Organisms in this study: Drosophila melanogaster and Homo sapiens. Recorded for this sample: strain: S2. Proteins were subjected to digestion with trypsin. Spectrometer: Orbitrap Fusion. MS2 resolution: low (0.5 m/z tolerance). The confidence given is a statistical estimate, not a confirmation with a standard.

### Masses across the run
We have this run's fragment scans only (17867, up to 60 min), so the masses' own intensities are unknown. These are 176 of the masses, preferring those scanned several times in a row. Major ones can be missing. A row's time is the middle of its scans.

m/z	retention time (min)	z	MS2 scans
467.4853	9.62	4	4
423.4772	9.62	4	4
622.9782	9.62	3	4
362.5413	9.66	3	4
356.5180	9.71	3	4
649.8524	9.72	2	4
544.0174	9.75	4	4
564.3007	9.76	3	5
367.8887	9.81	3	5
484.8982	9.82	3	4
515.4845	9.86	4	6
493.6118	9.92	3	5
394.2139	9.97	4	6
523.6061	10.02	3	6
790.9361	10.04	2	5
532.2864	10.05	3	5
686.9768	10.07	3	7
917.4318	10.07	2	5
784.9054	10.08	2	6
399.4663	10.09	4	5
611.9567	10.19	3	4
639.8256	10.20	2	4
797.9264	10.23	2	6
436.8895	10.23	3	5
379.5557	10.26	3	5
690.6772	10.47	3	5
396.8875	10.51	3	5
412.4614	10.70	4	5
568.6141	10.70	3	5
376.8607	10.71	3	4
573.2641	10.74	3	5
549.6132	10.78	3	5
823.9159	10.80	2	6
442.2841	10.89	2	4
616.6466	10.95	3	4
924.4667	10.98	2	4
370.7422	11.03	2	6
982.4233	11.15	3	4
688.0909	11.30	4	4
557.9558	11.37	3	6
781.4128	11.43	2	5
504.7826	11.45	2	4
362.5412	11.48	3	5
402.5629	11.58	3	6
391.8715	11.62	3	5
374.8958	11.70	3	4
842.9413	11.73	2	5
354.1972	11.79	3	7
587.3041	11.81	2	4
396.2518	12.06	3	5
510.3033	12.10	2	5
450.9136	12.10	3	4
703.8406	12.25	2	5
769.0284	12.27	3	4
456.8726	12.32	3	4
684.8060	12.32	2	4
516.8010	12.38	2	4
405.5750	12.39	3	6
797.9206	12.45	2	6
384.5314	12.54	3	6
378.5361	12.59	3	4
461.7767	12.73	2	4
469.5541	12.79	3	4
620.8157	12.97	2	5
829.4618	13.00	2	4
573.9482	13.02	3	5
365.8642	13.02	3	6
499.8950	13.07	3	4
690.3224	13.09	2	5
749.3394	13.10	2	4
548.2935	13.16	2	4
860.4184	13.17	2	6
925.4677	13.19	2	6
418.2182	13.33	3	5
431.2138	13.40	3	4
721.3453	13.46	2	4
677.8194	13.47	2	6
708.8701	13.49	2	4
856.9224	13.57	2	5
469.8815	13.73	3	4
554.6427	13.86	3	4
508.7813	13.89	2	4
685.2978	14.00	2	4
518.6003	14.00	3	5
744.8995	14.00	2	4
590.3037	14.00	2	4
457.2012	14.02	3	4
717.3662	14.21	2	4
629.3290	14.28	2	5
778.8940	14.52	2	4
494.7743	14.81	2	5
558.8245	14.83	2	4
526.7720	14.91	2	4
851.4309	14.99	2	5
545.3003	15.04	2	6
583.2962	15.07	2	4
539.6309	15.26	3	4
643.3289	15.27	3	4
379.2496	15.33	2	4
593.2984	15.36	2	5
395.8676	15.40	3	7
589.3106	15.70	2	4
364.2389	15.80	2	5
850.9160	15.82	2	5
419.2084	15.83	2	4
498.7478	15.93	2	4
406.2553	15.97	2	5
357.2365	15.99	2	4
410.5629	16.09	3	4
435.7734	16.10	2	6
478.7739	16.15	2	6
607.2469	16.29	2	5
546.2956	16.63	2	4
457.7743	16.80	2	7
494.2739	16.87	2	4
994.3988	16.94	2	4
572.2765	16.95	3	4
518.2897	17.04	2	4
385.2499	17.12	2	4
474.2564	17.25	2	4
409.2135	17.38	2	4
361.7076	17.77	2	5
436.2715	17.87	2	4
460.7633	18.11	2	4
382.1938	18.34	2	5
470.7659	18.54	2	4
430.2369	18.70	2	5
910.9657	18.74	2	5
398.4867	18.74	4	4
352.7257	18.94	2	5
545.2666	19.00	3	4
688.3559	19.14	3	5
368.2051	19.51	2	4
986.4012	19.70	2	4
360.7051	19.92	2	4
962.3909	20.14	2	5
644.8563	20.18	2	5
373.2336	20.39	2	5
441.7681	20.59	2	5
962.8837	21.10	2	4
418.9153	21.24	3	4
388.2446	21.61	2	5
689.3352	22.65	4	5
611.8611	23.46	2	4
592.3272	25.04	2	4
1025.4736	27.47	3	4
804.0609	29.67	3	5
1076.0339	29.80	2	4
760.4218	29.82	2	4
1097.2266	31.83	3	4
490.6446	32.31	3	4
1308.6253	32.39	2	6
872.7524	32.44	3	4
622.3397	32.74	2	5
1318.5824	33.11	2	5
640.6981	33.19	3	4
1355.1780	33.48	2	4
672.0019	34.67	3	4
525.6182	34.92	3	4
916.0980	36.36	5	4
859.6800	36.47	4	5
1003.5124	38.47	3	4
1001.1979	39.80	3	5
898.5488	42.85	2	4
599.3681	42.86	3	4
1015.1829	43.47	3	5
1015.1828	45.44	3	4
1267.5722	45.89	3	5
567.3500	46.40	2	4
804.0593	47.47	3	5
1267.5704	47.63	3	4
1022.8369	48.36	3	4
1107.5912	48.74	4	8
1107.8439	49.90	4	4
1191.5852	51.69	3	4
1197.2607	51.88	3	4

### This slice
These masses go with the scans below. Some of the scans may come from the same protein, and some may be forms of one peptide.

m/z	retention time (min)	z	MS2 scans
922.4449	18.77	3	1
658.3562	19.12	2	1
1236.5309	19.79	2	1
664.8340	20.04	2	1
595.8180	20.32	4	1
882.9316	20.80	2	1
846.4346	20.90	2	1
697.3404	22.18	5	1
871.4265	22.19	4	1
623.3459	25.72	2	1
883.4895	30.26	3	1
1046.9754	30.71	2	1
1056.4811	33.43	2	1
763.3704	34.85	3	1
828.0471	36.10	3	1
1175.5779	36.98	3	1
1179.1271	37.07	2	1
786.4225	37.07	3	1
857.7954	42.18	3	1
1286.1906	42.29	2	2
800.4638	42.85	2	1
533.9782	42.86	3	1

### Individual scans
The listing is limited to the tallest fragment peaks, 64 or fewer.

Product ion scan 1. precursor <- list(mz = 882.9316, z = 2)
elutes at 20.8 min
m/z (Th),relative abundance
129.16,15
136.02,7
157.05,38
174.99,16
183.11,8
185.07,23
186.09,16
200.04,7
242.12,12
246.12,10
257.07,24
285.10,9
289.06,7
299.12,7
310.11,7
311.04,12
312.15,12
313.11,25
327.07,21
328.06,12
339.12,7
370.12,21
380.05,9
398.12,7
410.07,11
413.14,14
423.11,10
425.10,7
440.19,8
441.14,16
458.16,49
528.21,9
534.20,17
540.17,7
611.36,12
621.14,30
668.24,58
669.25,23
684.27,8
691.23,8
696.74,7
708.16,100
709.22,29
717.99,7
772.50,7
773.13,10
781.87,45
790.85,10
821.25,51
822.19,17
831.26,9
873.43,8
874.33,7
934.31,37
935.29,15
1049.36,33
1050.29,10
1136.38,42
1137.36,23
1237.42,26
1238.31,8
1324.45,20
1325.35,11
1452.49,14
Candidate: ALQGASTSDLLSSNMNR
Match confidence: very strong
Protein: LD06557p (mip40, Q7K159)
Peak identities:
157.05: a2
174.99: y1
185.07: b2
285.10: a3
289.06: y2
313.11: b3
370.12: b4
413.14: a5
423.11: b5-H2O
441.14: b5
528.21: b6
534.20: y4
621.14: y5
691.23: y6-NH3
708.16: y6
709.22: y6 isotope
781.87: y15-H2O++
790.85: y15++
821.25: y7
822.19: y7 isotope
831.26: b9
934.31: y8
935.29: y8 isotope
1049.36: y9
1050.29: y9 isotope
1136.38: y10
1137.36: y10 isotope
1237.42: y11
1238.31: y11 isotope
1324.45: y12
1325.35: y12 isotope
1452.49: y14

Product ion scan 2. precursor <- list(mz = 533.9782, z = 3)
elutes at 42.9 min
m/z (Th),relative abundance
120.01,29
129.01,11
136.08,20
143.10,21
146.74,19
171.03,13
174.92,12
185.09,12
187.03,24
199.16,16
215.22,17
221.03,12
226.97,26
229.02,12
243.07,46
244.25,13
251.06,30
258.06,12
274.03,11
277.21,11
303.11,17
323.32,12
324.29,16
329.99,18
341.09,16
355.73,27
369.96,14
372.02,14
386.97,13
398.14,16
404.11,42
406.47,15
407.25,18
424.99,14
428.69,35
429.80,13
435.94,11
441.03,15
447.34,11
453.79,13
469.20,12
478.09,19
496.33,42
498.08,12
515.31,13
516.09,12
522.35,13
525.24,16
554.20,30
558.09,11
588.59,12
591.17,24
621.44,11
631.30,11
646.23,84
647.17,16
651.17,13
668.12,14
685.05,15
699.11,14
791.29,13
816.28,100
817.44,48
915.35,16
Candidate: ESILELVGLLEGSLK
Match confidence: very strong
Protein: Tyrosine-protein kinase Abl (Abl, P00522)
Peak identities:
243.07: y2-NH3
329.99: b3
404.11: y4
646.23: y6
647.17: y6 isotope
816.28: y8
817.44: y8 isotope
915.35: y9

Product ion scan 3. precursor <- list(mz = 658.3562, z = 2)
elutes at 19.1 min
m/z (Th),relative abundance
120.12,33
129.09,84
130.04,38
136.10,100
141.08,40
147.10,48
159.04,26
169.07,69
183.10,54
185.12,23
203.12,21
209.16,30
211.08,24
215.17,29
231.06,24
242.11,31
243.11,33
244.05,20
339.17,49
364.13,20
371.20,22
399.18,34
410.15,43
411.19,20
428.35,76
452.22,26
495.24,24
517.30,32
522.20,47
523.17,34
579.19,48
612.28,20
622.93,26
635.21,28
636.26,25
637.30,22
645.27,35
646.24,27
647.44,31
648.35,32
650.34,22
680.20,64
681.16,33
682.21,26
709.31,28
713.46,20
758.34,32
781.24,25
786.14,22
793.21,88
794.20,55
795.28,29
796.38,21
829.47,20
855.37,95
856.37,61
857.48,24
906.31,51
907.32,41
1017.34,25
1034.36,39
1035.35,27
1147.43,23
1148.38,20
Candidate: APIQIITGSAGC(cam)K
Match confidence: very strong
Protein: Purple acid phosphatase (Dmel\CG1637, Q9VZ58)
Peak identities:
129.09: y1-H2O
141.08: a2
147.10: y1
169.07: b2
364.13: y3
410.15: b4
495.24: a5
522.20: y5
579.19: y6
622.93: y12++
680.20: y7
681.16: y7 isotope
793.21: y8
794.20: y8 isotope
906.31: y9
1017.34: y10-NH3
1034.36: y10
1035.35: y10 isotope
1147.43: y11
1148.38: y11 isotope

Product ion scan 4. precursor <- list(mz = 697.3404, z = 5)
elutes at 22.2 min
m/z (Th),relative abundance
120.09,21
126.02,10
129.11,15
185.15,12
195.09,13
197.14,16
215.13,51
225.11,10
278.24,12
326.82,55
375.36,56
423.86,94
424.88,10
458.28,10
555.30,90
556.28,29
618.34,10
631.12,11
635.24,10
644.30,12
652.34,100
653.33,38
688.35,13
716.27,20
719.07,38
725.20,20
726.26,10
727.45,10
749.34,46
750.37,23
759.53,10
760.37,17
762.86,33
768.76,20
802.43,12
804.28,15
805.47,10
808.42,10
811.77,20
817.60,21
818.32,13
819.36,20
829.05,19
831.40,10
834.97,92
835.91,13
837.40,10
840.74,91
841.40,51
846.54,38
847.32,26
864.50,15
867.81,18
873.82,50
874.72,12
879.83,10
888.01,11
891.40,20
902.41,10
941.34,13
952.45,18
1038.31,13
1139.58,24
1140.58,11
Candidate: EIDDEDEEKYRPPPAHHNMFSVPPPPILGR
Match confidence: strong
Protein: U1 small nuclear ribonucleoprotein 70 kDa (snRNP-U1-70K, P17133)
Peak identities:
120.09: imm. F
215.13: a2
225.11: b2-H2O
278.24: y5++
326.82: y6++
375.36: y7++
423.86: y8++ or b7++
458.28: y4
555.30: y5
556.28: y5 isotope
652.34: y6
653.33: y6 isotope
725.20: b18+++
749.34: y7
750.37: y7 isotope
760.37: b12++
846.54: y8
879.83: b22+++ or y23+++
952.45: b16-H2O++

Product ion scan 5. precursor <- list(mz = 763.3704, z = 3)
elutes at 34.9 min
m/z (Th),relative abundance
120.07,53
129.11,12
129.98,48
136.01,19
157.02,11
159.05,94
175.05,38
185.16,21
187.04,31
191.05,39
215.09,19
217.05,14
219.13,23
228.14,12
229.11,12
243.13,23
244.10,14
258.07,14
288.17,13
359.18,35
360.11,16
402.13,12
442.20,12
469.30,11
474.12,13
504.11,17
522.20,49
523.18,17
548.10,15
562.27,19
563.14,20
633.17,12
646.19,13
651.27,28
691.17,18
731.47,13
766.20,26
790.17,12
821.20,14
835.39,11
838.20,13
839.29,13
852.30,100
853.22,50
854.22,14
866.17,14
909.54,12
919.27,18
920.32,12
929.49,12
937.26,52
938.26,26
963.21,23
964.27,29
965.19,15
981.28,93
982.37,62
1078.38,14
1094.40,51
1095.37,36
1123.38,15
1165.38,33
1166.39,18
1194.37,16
Candidate: AFGSAQEFVWALESNEYAIR
Match confidence: very strong
Protein: Coatomer subunit beta' (beta'COP, O62621)
Peak identities:
120.07: imm. F
136.01: imm. Y
157.02: y1-H2O
159.05: imm. W
175.05: y1
191.05: a2
219.13: b2
258.07: b3-H2O
288.17: y2
359.18: y3
522.20: y4
523.18: y4 isotope
562.27: b10++ or b6
651.27: y5
691.17: b7
821.20: b8-NH3
838.20: b8
852.30: y7
853.22: y7 isotope
937.26: b9
938.26: b9 isotope
981.28: y8
982.37: y8 isotope
1094.40: y9
1095.37: y9 isotope
1123.38: b10
1165.38: y10
1166.39: y10 isotope
1194.37: b11

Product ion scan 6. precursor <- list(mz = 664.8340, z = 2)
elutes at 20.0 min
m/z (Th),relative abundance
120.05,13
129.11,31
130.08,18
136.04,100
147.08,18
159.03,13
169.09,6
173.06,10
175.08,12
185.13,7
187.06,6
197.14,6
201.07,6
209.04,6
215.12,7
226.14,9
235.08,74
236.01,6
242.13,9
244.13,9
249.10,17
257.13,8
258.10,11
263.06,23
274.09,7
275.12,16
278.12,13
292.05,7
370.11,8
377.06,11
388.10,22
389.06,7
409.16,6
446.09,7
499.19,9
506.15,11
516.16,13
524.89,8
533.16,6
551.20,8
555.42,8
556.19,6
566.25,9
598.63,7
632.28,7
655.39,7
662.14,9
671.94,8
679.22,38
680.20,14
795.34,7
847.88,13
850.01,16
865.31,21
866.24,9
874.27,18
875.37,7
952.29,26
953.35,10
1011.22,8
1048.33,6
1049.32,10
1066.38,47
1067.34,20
Candidate: VYNSWYQLQK
Match confidence: very strong
Protein: Serendipity locus protein delta (Sry-delta, P07664)
Peak identities:
129.11: y1-H2O or y2-H2O++
136.04: imm. Y
147.08: y1
159.03: imm. W
235.08: a2
257.13: y2-H2O
258.10: y2-NH3
263.06: b2
275.12: y2
370.11: y3-H2O
377.06: b3
388.10: y3
389.06: y3 isotope
446.09: b4-H2O
499.19: y4-NH3
516.16: y4
632.28: b5-H2O
679.22: y5
680.20: y5 isotope
795.34: b6-H2O
865.31: y6
866.24: y6 isotope
952.29: y7
953.35: y7 isotope
1048.33: y8-H2O
1049.32: y8-NH3
1066.38: y8
1067.34: y8 isotope

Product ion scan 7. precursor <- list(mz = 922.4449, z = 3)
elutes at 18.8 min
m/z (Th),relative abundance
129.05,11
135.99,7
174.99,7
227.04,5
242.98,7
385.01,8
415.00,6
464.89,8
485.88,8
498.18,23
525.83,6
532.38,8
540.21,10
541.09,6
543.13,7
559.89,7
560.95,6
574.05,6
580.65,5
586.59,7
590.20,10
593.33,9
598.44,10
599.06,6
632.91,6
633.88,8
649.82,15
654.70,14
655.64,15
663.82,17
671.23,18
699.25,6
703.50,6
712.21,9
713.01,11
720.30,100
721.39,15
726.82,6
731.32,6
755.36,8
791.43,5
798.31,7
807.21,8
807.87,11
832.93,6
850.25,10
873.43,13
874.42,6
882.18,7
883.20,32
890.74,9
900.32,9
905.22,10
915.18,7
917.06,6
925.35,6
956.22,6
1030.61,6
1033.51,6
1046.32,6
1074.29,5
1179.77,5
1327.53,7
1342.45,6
Candidate: REEQKPETTNLPPDDDAESDLPIR
Match confidence: strong
Protein: LD06557p (mip40, Q7K159)
Peak identities:
129.05: a1
174.99: y1
385.01: y3
415.00: b3
498.18: y4
543.13: b4
663.82: b11++
671.23: b5
712.21: b12++
720.30: y13++
883.20: y8-NH3
900.32: y8
1033.51: b18++
1342.45: y12

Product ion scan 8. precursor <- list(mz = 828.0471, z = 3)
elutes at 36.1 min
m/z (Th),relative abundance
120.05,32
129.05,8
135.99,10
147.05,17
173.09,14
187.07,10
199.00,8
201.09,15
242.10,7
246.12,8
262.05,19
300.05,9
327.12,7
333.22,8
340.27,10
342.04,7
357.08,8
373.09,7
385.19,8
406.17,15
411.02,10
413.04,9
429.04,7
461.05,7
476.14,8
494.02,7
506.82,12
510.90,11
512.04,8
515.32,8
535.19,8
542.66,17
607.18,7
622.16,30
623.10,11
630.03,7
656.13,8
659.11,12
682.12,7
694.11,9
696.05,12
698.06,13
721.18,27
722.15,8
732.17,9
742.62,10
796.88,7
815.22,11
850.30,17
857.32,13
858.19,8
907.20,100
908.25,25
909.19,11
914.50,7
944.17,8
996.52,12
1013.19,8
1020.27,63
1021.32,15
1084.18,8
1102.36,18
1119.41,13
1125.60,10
Candidate: EGLEDDGVESAFNVLGEVSEC(cam)VK
Match confidence: very strong
Protein: Coatomer subunit beta' (beta'COP, O62621)
Peak identities:
120.05: imm. F
129.05: y1-H2O
147.05: y1
187.07: b2
246.12: y2
300.05: b3
406.17: y3
411.02: b4-H2O
429.04: b4
510.90: y9++
535.19: y4
542.66: b11-H2O++
622.16: y5
623.10: y5 isotope
659.11: b6
698.06: b7-H2O
721.18: y6
722.15: y6 isotope
732.17: b14++
815.22: b8
850.30: y7
907.20: y8
908.25: y8 isotope
944.17: b9
1013.19: b10-H2O
1020.27: y9
1021.32: y9 isotope
1102.36: b11
1119.41: y10

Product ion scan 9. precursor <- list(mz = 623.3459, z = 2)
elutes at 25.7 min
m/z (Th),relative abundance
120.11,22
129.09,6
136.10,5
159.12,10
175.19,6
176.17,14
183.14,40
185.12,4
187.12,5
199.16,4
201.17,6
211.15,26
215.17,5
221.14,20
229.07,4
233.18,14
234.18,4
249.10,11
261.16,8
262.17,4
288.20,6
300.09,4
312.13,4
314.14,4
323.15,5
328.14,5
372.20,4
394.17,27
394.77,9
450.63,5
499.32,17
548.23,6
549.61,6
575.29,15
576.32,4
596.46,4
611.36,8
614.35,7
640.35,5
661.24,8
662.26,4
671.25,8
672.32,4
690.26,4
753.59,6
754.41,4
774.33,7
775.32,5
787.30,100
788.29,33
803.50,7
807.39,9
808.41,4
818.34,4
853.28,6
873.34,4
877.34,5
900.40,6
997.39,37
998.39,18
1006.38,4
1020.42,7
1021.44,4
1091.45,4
Candidate: FTPLPDSLISR
Match confidence: very strong
Protein: Pre-mRNA-processing factor 6 (Prp6, Q9VVU6)
Peak identities:
175.19: y1
221.14: a2
249.10: b2
288.20: y5++
328.14: b3-H2O
394.17: y7++
499.32: y9++
575.29: y5
576.32: y5 isotope
614.35: precursor-H2O++
671.25: b6
690.26: y6
787.30: y7
788.29: y7 isotope
853.28: b8-H2O
900.40: y8
997.39: y9
998.39: y9 isotope

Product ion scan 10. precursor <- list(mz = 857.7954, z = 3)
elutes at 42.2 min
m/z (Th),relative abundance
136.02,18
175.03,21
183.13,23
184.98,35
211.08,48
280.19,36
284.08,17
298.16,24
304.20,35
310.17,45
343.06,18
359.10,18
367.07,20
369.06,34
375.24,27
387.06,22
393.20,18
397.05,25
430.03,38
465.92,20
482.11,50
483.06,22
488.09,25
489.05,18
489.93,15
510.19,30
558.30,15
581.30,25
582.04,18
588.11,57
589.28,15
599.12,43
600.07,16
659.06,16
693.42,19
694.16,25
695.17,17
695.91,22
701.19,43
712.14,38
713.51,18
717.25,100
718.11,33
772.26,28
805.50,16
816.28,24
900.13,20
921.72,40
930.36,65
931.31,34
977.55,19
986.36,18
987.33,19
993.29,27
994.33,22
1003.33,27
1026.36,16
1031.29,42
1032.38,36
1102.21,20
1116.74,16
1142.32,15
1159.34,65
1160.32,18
Candidate: DSPSLVLPIVYDIQTNVTQLAER
Match confidence: very strong
Protein: Mediator of RNA polymerase II transcription subunit 14 (MED14, Q9W0P8)
Peak identities:
136.02: imm. Y
175.03: y1
304.20: y2
359.10: y6++ or a4
369.06: b4-H2O
375.24: y3
387.06: b4
482.11: b5-H2O
488.09: y4
599.12: b6
600.07: b6 isotope
694.16: y12++ or b7-H2O
712.14: b7
717.25: y6
718.11: y6 isotope
816.28: y7
930.36: y8
931.31: y8 isotope
987.33: y17++
1031.29: y9
1159.34: y10
1160.32: y10 isotope

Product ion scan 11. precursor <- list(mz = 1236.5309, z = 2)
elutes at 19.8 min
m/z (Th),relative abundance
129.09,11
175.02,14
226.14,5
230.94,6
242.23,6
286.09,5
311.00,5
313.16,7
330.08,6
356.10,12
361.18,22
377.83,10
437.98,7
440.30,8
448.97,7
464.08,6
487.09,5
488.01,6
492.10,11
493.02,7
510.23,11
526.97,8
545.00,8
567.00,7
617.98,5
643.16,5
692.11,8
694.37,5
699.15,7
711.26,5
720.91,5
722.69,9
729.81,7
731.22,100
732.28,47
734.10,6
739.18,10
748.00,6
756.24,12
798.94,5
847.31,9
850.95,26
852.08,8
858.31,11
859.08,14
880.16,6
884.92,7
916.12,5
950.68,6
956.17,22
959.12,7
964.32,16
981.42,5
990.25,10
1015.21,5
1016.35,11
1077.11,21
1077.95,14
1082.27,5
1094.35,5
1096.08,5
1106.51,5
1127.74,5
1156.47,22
Candidate: GNASTNPNPDNGQQSSGDPSWWR
Match confidence: strong
Protein: U1 small nuclear ribonucleoprotein 70 kDa (snRNP-U1-70K, P17133)
Peak identities:
175.02: y1
226.14: b3-NH3
313.16: b4-NH3
330.08: b4
361.18: y2
526.97: b6-H2O
545.00: b6
731.22: y5
732.28: y5 isotope
739.18: b8-NH3
756.24: b8
859.08: y15++
964.32: y17++
990.25: y8
1077.11: y9
1077.95: y9 isotope
1082.27: b11

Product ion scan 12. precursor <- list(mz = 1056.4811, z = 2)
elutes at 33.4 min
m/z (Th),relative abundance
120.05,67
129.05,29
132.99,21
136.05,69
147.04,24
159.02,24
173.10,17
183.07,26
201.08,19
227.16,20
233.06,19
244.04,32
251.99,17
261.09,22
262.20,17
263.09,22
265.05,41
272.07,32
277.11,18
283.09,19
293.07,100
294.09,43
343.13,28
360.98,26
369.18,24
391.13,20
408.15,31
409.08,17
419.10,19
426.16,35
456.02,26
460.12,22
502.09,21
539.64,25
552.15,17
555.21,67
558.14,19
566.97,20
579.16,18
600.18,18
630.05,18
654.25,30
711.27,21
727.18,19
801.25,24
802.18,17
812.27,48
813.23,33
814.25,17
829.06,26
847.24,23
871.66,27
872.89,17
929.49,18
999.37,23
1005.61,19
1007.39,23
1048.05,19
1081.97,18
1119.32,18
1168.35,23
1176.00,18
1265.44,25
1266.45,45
Candidate: YEYSC(cam)GSPLGWSAVFNFK
Match confidence: very strong
Protein: Purple acid phosphatase (Dmel\CG1637, Q9VZ58)
Peak identities:
120.05: imm. F
129.05: y1-H2O
147.04: y1
159.02: imm. W
265.05: a2
277.11: y2-NH3
293.07: b2
391.13: y3-NH3
408.15: y3
456.02: b3
555.21: y4
654.25: y5
812.27: y7
829.06: y15++ or b7-H2O
847.24: b7
1265.44: y11

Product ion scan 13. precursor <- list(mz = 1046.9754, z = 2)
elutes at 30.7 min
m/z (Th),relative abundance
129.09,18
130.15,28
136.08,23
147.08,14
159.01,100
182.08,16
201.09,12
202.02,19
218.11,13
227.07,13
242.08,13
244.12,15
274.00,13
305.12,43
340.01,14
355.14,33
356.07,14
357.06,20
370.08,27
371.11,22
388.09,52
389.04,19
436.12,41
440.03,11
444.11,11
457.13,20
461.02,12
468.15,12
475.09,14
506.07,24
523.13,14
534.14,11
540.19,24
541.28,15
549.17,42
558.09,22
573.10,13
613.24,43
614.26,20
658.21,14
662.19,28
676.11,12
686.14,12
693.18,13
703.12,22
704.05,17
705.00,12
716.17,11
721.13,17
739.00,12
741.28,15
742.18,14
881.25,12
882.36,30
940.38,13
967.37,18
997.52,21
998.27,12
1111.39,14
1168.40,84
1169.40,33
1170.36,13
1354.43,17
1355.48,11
Candidate: NSWSTYWGNDGYILMSAK
Match confidence: very strong
Protein: 26-29kD-proteinase (CtsK1, Q9V3U6)
Peak identities:
129.09: y1-H2O
136.08: imm. Y
147.08: y1
159.01: imm. W
202.02: b2
218.11: y2
305.12: y3
370.08: b3-H2O
388.09: b3
389.04: b3 isotope
436.12: y4
457.13: b4-H2O
475.09: b4
549.17: y5
558.09: b5-H2O
662.19: y6
721.13: b6-H2O
882.36: y8
997.52: y9
1111.39: y10
1168.40: y11
1169.40: y11 isotope
1354.43: y12
1355.48: y12 isotope

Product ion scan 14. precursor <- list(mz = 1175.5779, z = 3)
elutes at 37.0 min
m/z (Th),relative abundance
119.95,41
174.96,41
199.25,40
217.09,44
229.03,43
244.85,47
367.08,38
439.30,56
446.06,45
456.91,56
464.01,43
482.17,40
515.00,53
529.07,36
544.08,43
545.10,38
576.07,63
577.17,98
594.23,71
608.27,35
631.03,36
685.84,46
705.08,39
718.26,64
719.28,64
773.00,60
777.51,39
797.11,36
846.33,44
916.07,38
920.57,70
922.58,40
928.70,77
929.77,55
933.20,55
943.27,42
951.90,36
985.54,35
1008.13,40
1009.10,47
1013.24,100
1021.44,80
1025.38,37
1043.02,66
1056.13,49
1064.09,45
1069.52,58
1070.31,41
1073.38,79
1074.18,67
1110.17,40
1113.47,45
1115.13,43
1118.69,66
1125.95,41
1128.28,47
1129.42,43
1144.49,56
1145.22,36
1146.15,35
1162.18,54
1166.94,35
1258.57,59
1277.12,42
Candidate: QHNTLPFWGNESSMNLNALILANIQSSSYFK
Match confidence: strong
Protein: Pre-mRNA-splicing factor 38 (Dmel\CG1622, Q9VYE9)
Peak identities:
119.95: imm. F
544.08: y4
594.23: b5
718.26: y6
846.33: y7
1021.44: b18++
1073.38: y9
1144.49: y10

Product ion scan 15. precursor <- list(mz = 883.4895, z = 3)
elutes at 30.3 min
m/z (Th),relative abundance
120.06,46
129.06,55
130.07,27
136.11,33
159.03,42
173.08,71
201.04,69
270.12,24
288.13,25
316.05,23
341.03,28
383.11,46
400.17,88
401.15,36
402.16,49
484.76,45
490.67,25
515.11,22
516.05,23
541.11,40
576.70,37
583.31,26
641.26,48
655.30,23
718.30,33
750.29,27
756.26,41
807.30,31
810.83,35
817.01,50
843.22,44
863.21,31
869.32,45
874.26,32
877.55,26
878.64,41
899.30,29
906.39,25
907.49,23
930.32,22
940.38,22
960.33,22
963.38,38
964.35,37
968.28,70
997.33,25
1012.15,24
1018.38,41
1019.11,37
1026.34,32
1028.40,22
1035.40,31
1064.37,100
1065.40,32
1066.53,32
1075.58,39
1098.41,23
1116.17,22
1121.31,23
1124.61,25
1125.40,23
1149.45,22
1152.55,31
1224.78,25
Candidate: TVSLVLTHLANC(cam)IQTQLDLKPGAR
Match confidence: very strong
Protein: Serendipity locus protein delta (Sry-delta, P07664)
Peak identities:
173.08: a2
201.04: b2
288.13: b3
383.11: b4-H2O or y4-NH3
400.17: y4
641.26: y6
655.30: b12++
756.26: y7
807.30: y14++
843.22: y15++
869.32: y8
877.55: precursor-H2O+++
899.30: y16++
968.28: y17++
997.33: y9
1018.38: y18++
1035.40: b10
1098.41: y10
1116.17: b20-H2O++ or y20-NH3++
1124.61: y20++
1149.45: b11
1224.78: y22++

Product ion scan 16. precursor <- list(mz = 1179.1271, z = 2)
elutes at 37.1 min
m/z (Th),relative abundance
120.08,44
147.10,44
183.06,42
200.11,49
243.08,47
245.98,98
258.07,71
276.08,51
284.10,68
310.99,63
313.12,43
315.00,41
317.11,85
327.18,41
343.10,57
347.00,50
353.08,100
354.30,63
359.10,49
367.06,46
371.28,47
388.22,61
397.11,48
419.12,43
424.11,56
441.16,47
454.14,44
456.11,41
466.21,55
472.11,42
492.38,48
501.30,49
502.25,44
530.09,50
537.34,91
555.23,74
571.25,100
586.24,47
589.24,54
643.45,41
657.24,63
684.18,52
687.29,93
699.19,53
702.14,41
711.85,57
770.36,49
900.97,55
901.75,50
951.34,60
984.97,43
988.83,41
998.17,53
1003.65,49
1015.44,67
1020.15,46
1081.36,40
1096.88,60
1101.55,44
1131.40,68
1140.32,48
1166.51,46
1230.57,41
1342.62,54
Candidate: GILSLAFQANPNSEDIWLAAVK
Match confidence: very strong
Protein: Pre-mRNA-processing factor 6 (Prp6, Q9VVU6)
Peak identities:
120.08: imm. F
147.10: y1
245.98: y2
284.10: b3
317.11: y3
353.08: b4-H2O
388.22: y4
466.21: b5-H2O
501.30: y5
555.23: b6
687.29: y6
1015.44: b10
1131.40: y10
1342.62: y12

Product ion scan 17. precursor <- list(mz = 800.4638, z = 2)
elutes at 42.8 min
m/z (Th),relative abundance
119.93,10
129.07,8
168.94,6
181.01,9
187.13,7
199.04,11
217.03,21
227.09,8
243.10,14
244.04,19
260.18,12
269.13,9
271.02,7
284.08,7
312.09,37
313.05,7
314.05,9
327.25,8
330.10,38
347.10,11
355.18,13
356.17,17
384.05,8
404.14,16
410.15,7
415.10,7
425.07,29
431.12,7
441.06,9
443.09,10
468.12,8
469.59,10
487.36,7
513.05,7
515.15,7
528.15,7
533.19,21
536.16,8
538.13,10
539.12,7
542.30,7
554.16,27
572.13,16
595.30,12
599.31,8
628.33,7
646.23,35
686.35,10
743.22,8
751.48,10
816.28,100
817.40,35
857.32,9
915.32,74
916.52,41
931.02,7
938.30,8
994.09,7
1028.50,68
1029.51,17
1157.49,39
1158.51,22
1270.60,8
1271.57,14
Same neutral mass as scan 2, at another charge and at about the same time. Shared peaks include that scan's b3, y4, y6, y8 and y9.
Candidate: ESILELVGLLEGSLK
Match confidence: very strong
Protein: Tyrosine-protein kinase Abl (Abl, P00522)
Peak identities:
129.07: y1-H2O
199.04: b2-H2O
217.03: b2
243.10: y2-NH3
260.18: y2
312.09: b3-H2O
330.10: b3
347.10: y3
404.14: y4
415.10: a4
425.07: b4-H2O
443.09: b4
515.15: y5-H2O
533.19: y5
554.16: b5-H2O
572.13: b5
628.33: y6-H2O
646.23: y6
816.28: y8
817.40: y8 isotope
915.32: y9
916.52: y9 isotope
1028.50: y10
1029.51: y10 isotope
1157.49: y11
1158.51: y11 isotope
1270.60: y12

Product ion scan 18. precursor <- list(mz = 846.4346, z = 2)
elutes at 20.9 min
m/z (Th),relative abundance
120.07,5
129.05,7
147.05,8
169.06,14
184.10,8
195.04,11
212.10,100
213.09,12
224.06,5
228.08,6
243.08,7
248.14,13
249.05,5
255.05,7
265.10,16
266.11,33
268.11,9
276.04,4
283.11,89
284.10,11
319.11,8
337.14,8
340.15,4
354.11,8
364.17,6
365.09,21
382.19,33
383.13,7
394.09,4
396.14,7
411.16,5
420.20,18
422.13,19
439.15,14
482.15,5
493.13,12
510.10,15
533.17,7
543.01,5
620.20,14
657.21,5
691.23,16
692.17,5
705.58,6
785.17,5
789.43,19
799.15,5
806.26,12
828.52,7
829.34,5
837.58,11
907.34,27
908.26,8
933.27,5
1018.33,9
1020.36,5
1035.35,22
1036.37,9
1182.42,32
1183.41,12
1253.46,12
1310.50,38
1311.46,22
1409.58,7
Candidate: NPAVGAFQTDASLTATK
Match confidence: very strong
Protein: LD06557p (mip40, Q7K159)
Peak identities:
120.07: imm. F
129.05: y1-H2O
147.05: y1
184.10: a2
195.04: b2-NH3
212.10: b2
248.14: y2
255.05: a3
265.10: b3-H2O
266.11: b3-NH3
283.11: b3
319.11: y3
354.11: a4
364.17: b4-H2O
365.09: b4-NH3
382.19: b4
383.13: b4 isotope
411.16: a5
420.20: y4
422.13: b5-NH3
439.15: b5
482.15: a6
493.13: b6-NH3
510.10: b6
533.17: y5
620.20: y6
657.21: b7
691.23: y7
692.17: y7 isotope
785.17: b8
789.43: y16++
806.26: y8
837.58: precursor-H2O++
907.34: y9
908.26: y9 isotope
1018.33: y10-NH3
1035.35: y10
1036.37: y10 isotope
1182.42: y11
1183.41: y11 isotope
1253.46: y12
1310.50: y13
1311.46: y13 isotope
1409.58: y14

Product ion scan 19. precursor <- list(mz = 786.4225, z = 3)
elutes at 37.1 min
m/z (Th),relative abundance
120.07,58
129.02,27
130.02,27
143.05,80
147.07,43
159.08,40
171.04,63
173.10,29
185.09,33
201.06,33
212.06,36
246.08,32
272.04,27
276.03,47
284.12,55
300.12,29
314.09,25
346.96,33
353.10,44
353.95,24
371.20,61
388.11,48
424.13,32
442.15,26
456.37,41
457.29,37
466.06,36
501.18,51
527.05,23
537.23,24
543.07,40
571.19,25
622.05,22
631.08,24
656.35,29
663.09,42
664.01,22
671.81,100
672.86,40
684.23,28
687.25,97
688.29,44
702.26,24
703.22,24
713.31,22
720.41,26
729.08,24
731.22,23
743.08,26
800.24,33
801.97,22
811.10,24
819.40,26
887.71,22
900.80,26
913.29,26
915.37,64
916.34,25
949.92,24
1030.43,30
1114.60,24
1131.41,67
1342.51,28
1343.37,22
Same neutral mass as scan 16, in a different charge state and at about the same time. Shared peaks include that scan's b3, y1, y2, y4, y5, y6, y10 and y12.
Candidate: GILSLAFQANPNSEDIWLAAVK
Match confidence: very strong
Protein: Pre-mRNA-processing factor 6 (Prp6, Q9VVU6)
Peak identities:
120.07: imm. F
129.02: y1-H2O
130.02: y1-NH3
143.05: a2
147.07: y1
159.08: imm. W
171.04: b2
246.08: y2
284.12: b3
300.12: y3-NH3
353.10: b4-H2O
371.20: b4
388.11: y4
501.18: y5
537.23: b6-H2O
671.81: y12++
684.23: b7-H2O
687.25: y6
688.29: y6 isotope
702.26: b7
729.08: y13++
800.24: y7
819.40: y15-H2O++
915.37: y8
916.34: y8 isotope
1131.41: y10
1342.51: y12
1343.37: y12 isotope

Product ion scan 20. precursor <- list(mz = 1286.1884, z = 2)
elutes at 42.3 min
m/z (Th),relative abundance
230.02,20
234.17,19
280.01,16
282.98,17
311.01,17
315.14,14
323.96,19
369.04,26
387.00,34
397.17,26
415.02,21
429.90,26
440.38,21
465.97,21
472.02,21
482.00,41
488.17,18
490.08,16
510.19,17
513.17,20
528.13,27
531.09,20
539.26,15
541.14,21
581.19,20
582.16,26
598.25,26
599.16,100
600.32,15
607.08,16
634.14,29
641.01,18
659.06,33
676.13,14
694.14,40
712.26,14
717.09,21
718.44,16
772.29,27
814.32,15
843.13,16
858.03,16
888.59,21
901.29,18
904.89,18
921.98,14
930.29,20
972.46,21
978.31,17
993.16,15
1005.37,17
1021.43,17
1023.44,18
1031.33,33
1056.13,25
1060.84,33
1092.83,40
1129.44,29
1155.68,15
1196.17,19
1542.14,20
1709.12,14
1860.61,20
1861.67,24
Same neutral mass as scan 10, in a different charge state and at about the same time. Recurring here: scan 10's b4, b6, b7, y4, y6, y8 and y9.
Candidate: DSPSLVLPIVYDIQTNVTQLAER
Match confidence: strong
Protein: Mediator of RNA polymerase II transcription subunit 14 (MED14, Q9W0P8)
Peak identities:
369.04: b4-H2O
387.00: b4
472.02: a5
482.00: b5-H2O
488.17: y4
581.19: b6-H2O
598.25: y5-H2O
599.16: b6
600.32: b6 isotope
694.14: b7-H2O or y12++
712.26: b7
717.09: y6
930.29: y8
1021.43: b10
1031.33: y9
1092.83: y19++

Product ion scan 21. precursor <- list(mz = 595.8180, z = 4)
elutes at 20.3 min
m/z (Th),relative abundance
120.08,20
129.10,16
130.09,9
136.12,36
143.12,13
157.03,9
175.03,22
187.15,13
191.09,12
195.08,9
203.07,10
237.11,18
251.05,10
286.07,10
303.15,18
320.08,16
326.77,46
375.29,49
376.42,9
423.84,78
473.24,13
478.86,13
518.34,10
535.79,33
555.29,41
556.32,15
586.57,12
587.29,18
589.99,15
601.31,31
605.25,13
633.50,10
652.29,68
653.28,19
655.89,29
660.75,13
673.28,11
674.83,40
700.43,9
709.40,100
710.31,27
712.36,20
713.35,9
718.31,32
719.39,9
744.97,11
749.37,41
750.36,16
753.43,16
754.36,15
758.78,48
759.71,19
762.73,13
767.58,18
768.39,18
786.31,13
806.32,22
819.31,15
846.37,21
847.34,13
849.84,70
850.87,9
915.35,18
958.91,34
Relative to scan 4, this peptide measures about 1102.42 Da lighter. Shared peaks include that scan's y5, y6, y6++, y7, y7++ and y8.
Candidate: YRPPPAHHNMFSVPPPPILGR
Match confidence: very strong
Protein: U1 small nuclear ribonucleoprotein 70 kDa (snRNP-U1-70K, P17133)
Peak identities:
120.08: imm. F
136.12: imm. Y
157.03: y1-H2O
175.03: y1
320.08: b2
326.77: y6++
375.29: y7++
423.84: y8++
478.86: b8++
535.79: b9++
555.29: y5
556.32: y5 isotope
601.31: b10++
652.29: y6
653.28: y6 isotope
655.89: y12++
674.83: b11++
709.40: b12-H2O++
718.31: b12++
749.37: y7
750.36: y7 isotope
758.78: b13-H2O++
819.31: b7
846.37: y8
847.34: y8 isotope
849.84: y15++

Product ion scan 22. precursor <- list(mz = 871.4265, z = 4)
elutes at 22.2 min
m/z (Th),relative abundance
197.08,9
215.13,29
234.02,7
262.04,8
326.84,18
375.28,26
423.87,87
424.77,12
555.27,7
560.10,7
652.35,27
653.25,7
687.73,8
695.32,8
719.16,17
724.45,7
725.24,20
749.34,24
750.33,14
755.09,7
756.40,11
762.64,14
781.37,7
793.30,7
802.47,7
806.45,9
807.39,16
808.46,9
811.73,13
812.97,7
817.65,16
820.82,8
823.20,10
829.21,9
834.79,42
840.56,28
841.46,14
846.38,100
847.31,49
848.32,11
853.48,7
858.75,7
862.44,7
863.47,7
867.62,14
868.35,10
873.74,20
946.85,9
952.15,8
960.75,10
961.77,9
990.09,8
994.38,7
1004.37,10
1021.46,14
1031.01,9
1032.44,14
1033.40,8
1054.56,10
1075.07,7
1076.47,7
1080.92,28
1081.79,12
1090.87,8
Same neutral mass as scan 4, at another charge and at about the same time. The peaks in common include that scan's y5, y6, y6++, y7, y7++ and y8.
Candidate: EIDDEDEEKYRPPPAHHNMFSVPPPPILGR
Match confidence: strong
Protein: U1 small nuclear ribonucleoprotein 70 kDa (snRNP-U1-70K, P17133)
Peak identities:
326.84: y6++
375.28: y7++
423.87: y8++
555.27: y5
652.35: y6
653.25: y6 isotope
687.73: y19+++
749.34: y7
750.33: y7 isotope
781.37: y14++
846.38: y8
847.31: y8 isotope
1004.37: y26+++
1031.01: y19++
1032.44: y10
1033.40: y10 isotope
1080.92: y28+++

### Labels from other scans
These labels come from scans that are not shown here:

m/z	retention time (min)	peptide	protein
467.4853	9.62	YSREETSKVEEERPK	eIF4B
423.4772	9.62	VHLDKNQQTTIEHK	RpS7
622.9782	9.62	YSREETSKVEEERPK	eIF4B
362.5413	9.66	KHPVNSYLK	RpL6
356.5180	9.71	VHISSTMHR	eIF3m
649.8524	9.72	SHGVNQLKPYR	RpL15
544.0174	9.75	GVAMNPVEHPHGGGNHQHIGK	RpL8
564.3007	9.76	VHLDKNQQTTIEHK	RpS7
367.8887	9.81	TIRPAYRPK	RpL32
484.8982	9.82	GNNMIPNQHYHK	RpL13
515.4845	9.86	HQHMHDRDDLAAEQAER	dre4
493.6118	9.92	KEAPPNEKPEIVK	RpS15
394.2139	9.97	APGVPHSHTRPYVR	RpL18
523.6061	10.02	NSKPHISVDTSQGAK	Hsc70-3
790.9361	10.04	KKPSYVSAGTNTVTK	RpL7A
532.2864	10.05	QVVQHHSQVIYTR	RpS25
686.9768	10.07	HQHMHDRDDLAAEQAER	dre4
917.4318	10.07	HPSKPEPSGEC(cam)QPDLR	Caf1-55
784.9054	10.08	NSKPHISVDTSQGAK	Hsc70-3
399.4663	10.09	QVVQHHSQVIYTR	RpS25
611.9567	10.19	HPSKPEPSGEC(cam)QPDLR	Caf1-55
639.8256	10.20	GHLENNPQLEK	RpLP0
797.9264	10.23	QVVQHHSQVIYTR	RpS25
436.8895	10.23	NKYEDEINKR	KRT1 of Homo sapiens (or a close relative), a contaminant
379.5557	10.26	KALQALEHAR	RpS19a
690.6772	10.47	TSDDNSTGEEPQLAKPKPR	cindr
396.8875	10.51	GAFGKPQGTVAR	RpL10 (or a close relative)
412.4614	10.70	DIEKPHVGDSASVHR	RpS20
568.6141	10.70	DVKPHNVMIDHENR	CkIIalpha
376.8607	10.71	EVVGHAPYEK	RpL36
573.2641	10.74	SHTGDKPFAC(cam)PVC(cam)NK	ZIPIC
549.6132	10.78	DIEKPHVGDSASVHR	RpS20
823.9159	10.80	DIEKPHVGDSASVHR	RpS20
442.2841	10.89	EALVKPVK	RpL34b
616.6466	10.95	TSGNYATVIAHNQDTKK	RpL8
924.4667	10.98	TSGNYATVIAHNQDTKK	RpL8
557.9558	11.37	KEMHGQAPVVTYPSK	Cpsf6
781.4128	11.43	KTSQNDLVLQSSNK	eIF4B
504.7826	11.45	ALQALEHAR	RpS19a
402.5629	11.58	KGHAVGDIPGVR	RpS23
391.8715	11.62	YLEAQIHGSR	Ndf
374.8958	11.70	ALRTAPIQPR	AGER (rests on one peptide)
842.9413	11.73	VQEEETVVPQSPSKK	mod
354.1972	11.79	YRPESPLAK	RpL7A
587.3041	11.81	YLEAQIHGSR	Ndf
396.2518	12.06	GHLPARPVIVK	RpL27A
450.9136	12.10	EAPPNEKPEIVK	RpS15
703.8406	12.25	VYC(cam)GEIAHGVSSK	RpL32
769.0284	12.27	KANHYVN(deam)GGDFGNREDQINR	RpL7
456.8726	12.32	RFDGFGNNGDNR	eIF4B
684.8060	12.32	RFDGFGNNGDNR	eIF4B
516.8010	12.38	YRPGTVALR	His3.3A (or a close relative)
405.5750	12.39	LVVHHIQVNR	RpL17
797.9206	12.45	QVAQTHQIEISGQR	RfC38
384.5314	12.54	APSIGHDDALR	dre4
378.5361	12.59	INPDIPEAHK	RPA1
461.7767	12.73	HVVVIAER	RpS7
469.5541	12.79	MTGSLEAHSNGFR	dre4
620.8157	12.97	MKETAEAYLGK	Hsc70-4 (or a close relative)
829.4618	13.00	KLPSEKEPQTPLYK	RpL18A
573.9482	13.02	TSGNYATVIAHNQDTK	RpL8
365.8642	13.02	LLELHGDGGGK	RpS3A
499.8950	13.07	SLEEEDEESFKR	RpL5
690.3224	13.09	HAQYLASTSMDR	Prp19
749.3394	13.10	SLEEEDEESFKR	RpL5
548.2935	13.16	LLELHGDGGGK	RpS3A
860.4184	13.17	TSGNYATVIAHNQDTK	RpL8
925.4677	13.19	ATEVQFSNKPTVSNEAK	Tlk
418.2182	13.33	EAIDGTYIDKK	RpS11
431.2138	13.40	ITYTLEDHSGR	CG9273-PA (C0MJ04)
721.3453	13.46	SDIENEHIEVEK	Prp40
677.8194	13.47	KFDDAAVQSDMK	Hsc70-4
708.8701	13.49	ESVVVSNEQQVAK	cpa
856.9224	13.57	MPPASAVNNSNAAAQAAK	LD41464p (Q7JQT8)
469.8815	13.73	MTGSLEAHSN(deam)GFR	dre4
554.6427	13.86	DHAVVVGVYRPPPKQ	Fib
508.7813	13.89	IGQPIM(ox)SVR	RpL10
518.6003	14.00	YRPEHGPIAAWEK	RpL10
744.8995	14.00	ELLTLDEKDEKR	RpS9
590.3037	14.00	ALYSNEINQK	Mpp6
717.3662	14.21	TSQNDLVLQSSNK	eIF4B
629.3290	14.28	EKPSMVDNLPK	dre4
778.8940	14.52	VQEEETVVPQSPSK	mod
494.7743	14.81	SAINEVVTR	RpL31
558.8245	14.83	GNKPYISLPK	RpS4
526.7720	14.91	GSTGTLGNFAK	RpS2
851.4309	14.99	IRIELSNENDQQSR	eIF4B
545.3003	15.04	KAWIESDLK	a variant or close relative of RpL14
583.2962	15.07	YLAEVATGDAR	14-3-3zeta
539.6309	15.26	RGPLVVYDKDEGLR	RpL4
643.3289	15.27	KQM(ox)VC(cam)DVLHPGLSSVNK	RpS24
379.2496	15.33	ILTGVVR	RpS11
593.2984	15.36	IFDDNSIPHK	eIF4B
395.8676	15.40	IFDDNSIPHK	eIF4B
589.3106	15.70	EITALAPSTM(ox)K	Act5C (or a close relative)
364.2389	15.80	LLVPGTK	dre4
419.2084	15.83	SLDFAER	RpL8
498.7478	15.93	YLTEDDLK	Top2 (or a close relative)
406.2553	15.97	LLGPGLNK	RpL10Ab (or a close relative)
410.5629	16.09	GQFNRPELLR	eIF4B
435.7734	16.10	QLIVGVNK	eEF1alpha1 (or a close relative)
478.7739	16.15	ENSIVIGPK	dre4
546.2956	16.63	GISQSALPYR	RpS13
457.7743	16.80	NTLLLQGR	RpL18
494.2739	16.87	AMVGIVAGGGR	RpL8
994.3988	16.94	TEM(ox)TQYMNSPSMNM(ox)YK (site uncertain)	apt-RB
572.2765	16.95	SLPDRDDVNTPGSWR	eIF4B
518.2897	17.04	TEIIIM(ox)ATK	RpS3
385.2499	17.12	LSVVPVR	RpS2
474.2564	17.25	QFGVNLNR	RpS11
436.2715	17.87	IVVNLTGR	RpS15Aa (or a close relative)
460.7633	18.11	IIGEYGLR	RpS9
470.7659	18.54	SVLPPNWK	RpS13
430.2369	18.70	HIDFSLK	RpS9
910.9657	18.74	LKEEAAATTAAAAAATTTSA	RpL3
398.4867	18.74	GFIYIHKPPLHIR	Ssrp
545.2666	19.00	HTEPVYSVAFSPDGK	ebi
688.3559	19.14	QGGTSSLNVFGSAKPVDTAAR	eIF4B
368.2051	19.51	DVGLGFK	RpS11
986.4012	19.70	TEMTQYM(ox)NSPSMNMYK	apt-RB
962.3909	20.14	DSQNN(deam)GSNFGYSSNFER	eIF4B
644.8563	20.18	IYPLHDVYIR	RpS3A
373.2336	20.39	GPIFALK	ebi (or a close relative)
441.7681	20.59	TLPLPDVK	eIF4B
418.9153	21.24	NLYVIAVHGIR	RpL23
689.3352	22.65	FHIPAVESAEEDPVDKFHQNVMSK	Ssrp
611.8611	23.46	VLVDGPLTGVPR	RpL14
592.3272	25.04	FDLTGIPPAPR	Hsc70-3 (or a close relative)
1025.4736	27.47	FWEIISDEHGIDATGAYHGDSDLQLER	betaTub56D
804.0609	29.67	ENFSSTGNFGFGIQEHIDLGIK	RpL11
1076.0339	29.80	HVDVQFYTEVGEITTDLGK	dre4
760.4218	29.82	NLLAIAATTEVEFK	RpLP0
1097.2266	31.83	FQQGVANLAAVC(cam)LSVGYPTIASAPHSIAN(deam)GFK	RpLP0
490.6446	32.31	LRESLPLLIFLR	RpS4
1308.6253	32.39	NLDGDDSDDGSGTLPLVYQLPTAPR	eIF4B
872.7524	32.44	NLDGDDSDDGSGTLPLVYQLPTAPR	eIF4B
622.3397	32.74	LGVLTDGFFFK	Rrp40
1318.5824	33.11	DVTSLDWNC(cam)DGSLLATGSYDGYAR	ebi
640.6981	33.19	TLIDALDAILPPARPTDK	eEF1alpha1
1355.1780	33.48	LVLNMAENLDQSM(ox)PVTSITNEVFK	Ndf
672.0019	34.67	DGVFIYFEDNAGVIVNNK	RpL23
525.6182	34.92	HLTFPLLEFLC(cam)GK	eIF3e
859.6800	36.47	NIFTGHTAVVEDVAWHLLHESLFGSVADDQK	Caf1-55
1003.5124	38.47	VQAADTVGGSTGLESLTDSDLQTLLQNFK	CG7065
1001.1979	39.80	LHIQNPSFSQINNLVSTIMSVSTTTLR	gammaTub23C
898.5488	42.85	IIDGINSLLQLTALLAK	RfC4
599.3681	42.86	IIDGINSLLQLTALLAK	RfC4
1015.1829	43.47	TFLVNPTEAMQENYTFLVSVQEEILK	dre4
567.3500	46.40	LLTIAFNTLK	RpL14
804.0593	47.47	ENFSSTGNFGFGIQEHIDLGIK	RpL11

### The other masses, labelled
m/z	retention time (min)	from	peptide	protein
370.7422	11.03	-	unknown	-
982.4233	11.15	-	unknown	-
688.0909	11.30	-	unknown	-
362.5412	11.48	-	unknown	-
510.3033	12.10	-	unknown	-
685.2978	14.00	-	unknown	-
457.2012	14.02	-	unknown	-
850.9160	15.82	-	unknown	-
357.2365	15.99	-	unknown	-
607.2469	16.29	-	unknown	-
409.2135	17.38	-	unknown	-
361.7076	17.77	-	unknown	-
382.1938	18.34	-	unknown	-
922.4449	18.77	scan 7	REEQKPETTNLPPDDDAESDLPIR	mip40
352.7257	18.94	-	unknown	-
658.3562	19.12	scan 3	APIQIITGSAGC(cam)K	Purple acid phosphatase (Q9VZ58)
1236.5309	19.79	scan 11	GNASTNPNPDNGQQSSGDPSWWR	snRNP-U1-70K
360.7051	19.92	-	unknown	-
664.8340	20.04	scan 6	VYNSWYQLQK	Sry-delta
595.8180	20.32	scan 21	YRPPPAHHNMFSVPPPPILGR	snRNP-U1-70K
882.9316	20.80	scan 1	ALQGASTSDLLSSNMNR	mip40
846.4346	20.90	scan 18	NPAVGAFQTDASLTATK	mip40
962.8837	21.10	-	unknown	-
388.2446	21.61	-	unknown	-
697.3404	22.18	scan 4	EIDDEDEEKYRPPPAHHNMFSVPPPPILGR	snRNP-U1-70K
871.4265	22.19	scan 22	EIDDEDEEKYRPPPAHHNMFSVPPPPILGR	snRNP-U1-70K
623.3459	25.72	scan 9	FTPLPDSLISR	Prp6
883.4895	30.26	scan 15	TVSLVLTHLANC(cam)IQTQLDLKPGAR	Sry-delta
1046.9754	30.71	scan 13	NSWSTYWGNDGYILMSAK	CtsK1
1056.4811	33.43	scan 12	YEYSC(cam)GSPLGWSAVFNFK	Purple acid phosphatase (Q9VZ58)
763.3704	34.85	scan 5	AFGSAQEFVWALESNEYAIR	beta'COP
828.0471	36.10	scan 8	EGLEDDGVESAFNVLGEVSEC(cam)VK	beta'COP
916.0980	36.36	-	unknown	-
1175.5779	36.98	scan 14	QHNTLPFWGNESSMNLNALILANIQSSSYFK	Pre-mRNA-splicing factor 38 (Q9VYE9)
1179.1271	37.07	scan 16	GILSLAFQANPNSEDIWLAAVK	Prp6
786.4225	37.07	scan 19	GILSLAFQANPNSEDIWLAAVK	Prp6
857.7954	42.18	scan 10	DSPSLVLPIVYDIQTNVTQLAER	MED14
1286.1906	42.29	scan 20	DSPSLVLPIVYDIQTNVTQLAER	MED14
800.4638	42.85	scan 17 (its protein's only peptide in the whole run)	ESILELVGLLEGSLK	Abl (rests on one peptide)
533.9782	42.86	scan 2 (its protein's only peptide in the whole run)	ESILELVGLLEGSLK	Abl (rests on one peptide)
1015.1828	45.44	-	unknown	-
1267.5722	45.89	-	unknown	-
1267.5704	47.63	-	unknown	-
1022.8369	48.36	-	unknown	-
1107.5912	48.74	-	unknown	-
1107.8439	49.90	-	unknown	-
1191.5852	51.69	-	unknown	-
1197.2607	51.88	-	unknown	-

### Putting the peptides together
- Scans 1, 7 and 18: 3 peptides of LD06557p (mip40, Q7K159). These scans cover residues 19-42, 152-168 and 218-234 of its 267 residues.
- Scans 3 and 12: 2 peptides of Purple acid phosphatase (Dmel\CG1637, Q9VZ58). These scans cover residues 114-131 and 373-385 of its 450 residues.
- Scans 4, 11, 21 and 22: 3 peptides of U1 small nuclear ribonucleoprotein 70 kDa (snRNP-U1-70K, P17133). These scans cover residues 395-447 of its 448 residues.
- Scans 5 and 8: 2 peptides of Coatomer subunit beta' (beta'COP, O62621). These scans cover residues 389-408 and 505-527 of its 914 residues.
- Scans 6 and 15: 2 peptides of Serendipity locus protein delta (Sry-delta, P07664). These scans cover residues 36-59 and 202-211 of its 433 residues.
- Scans 9, 16 and 19: 2 peptides of Pre-mRNA-processing factor 6 (Prp6, Q9VVU6). These scans cover residues 183-193 and 619-640 of its 931 residues.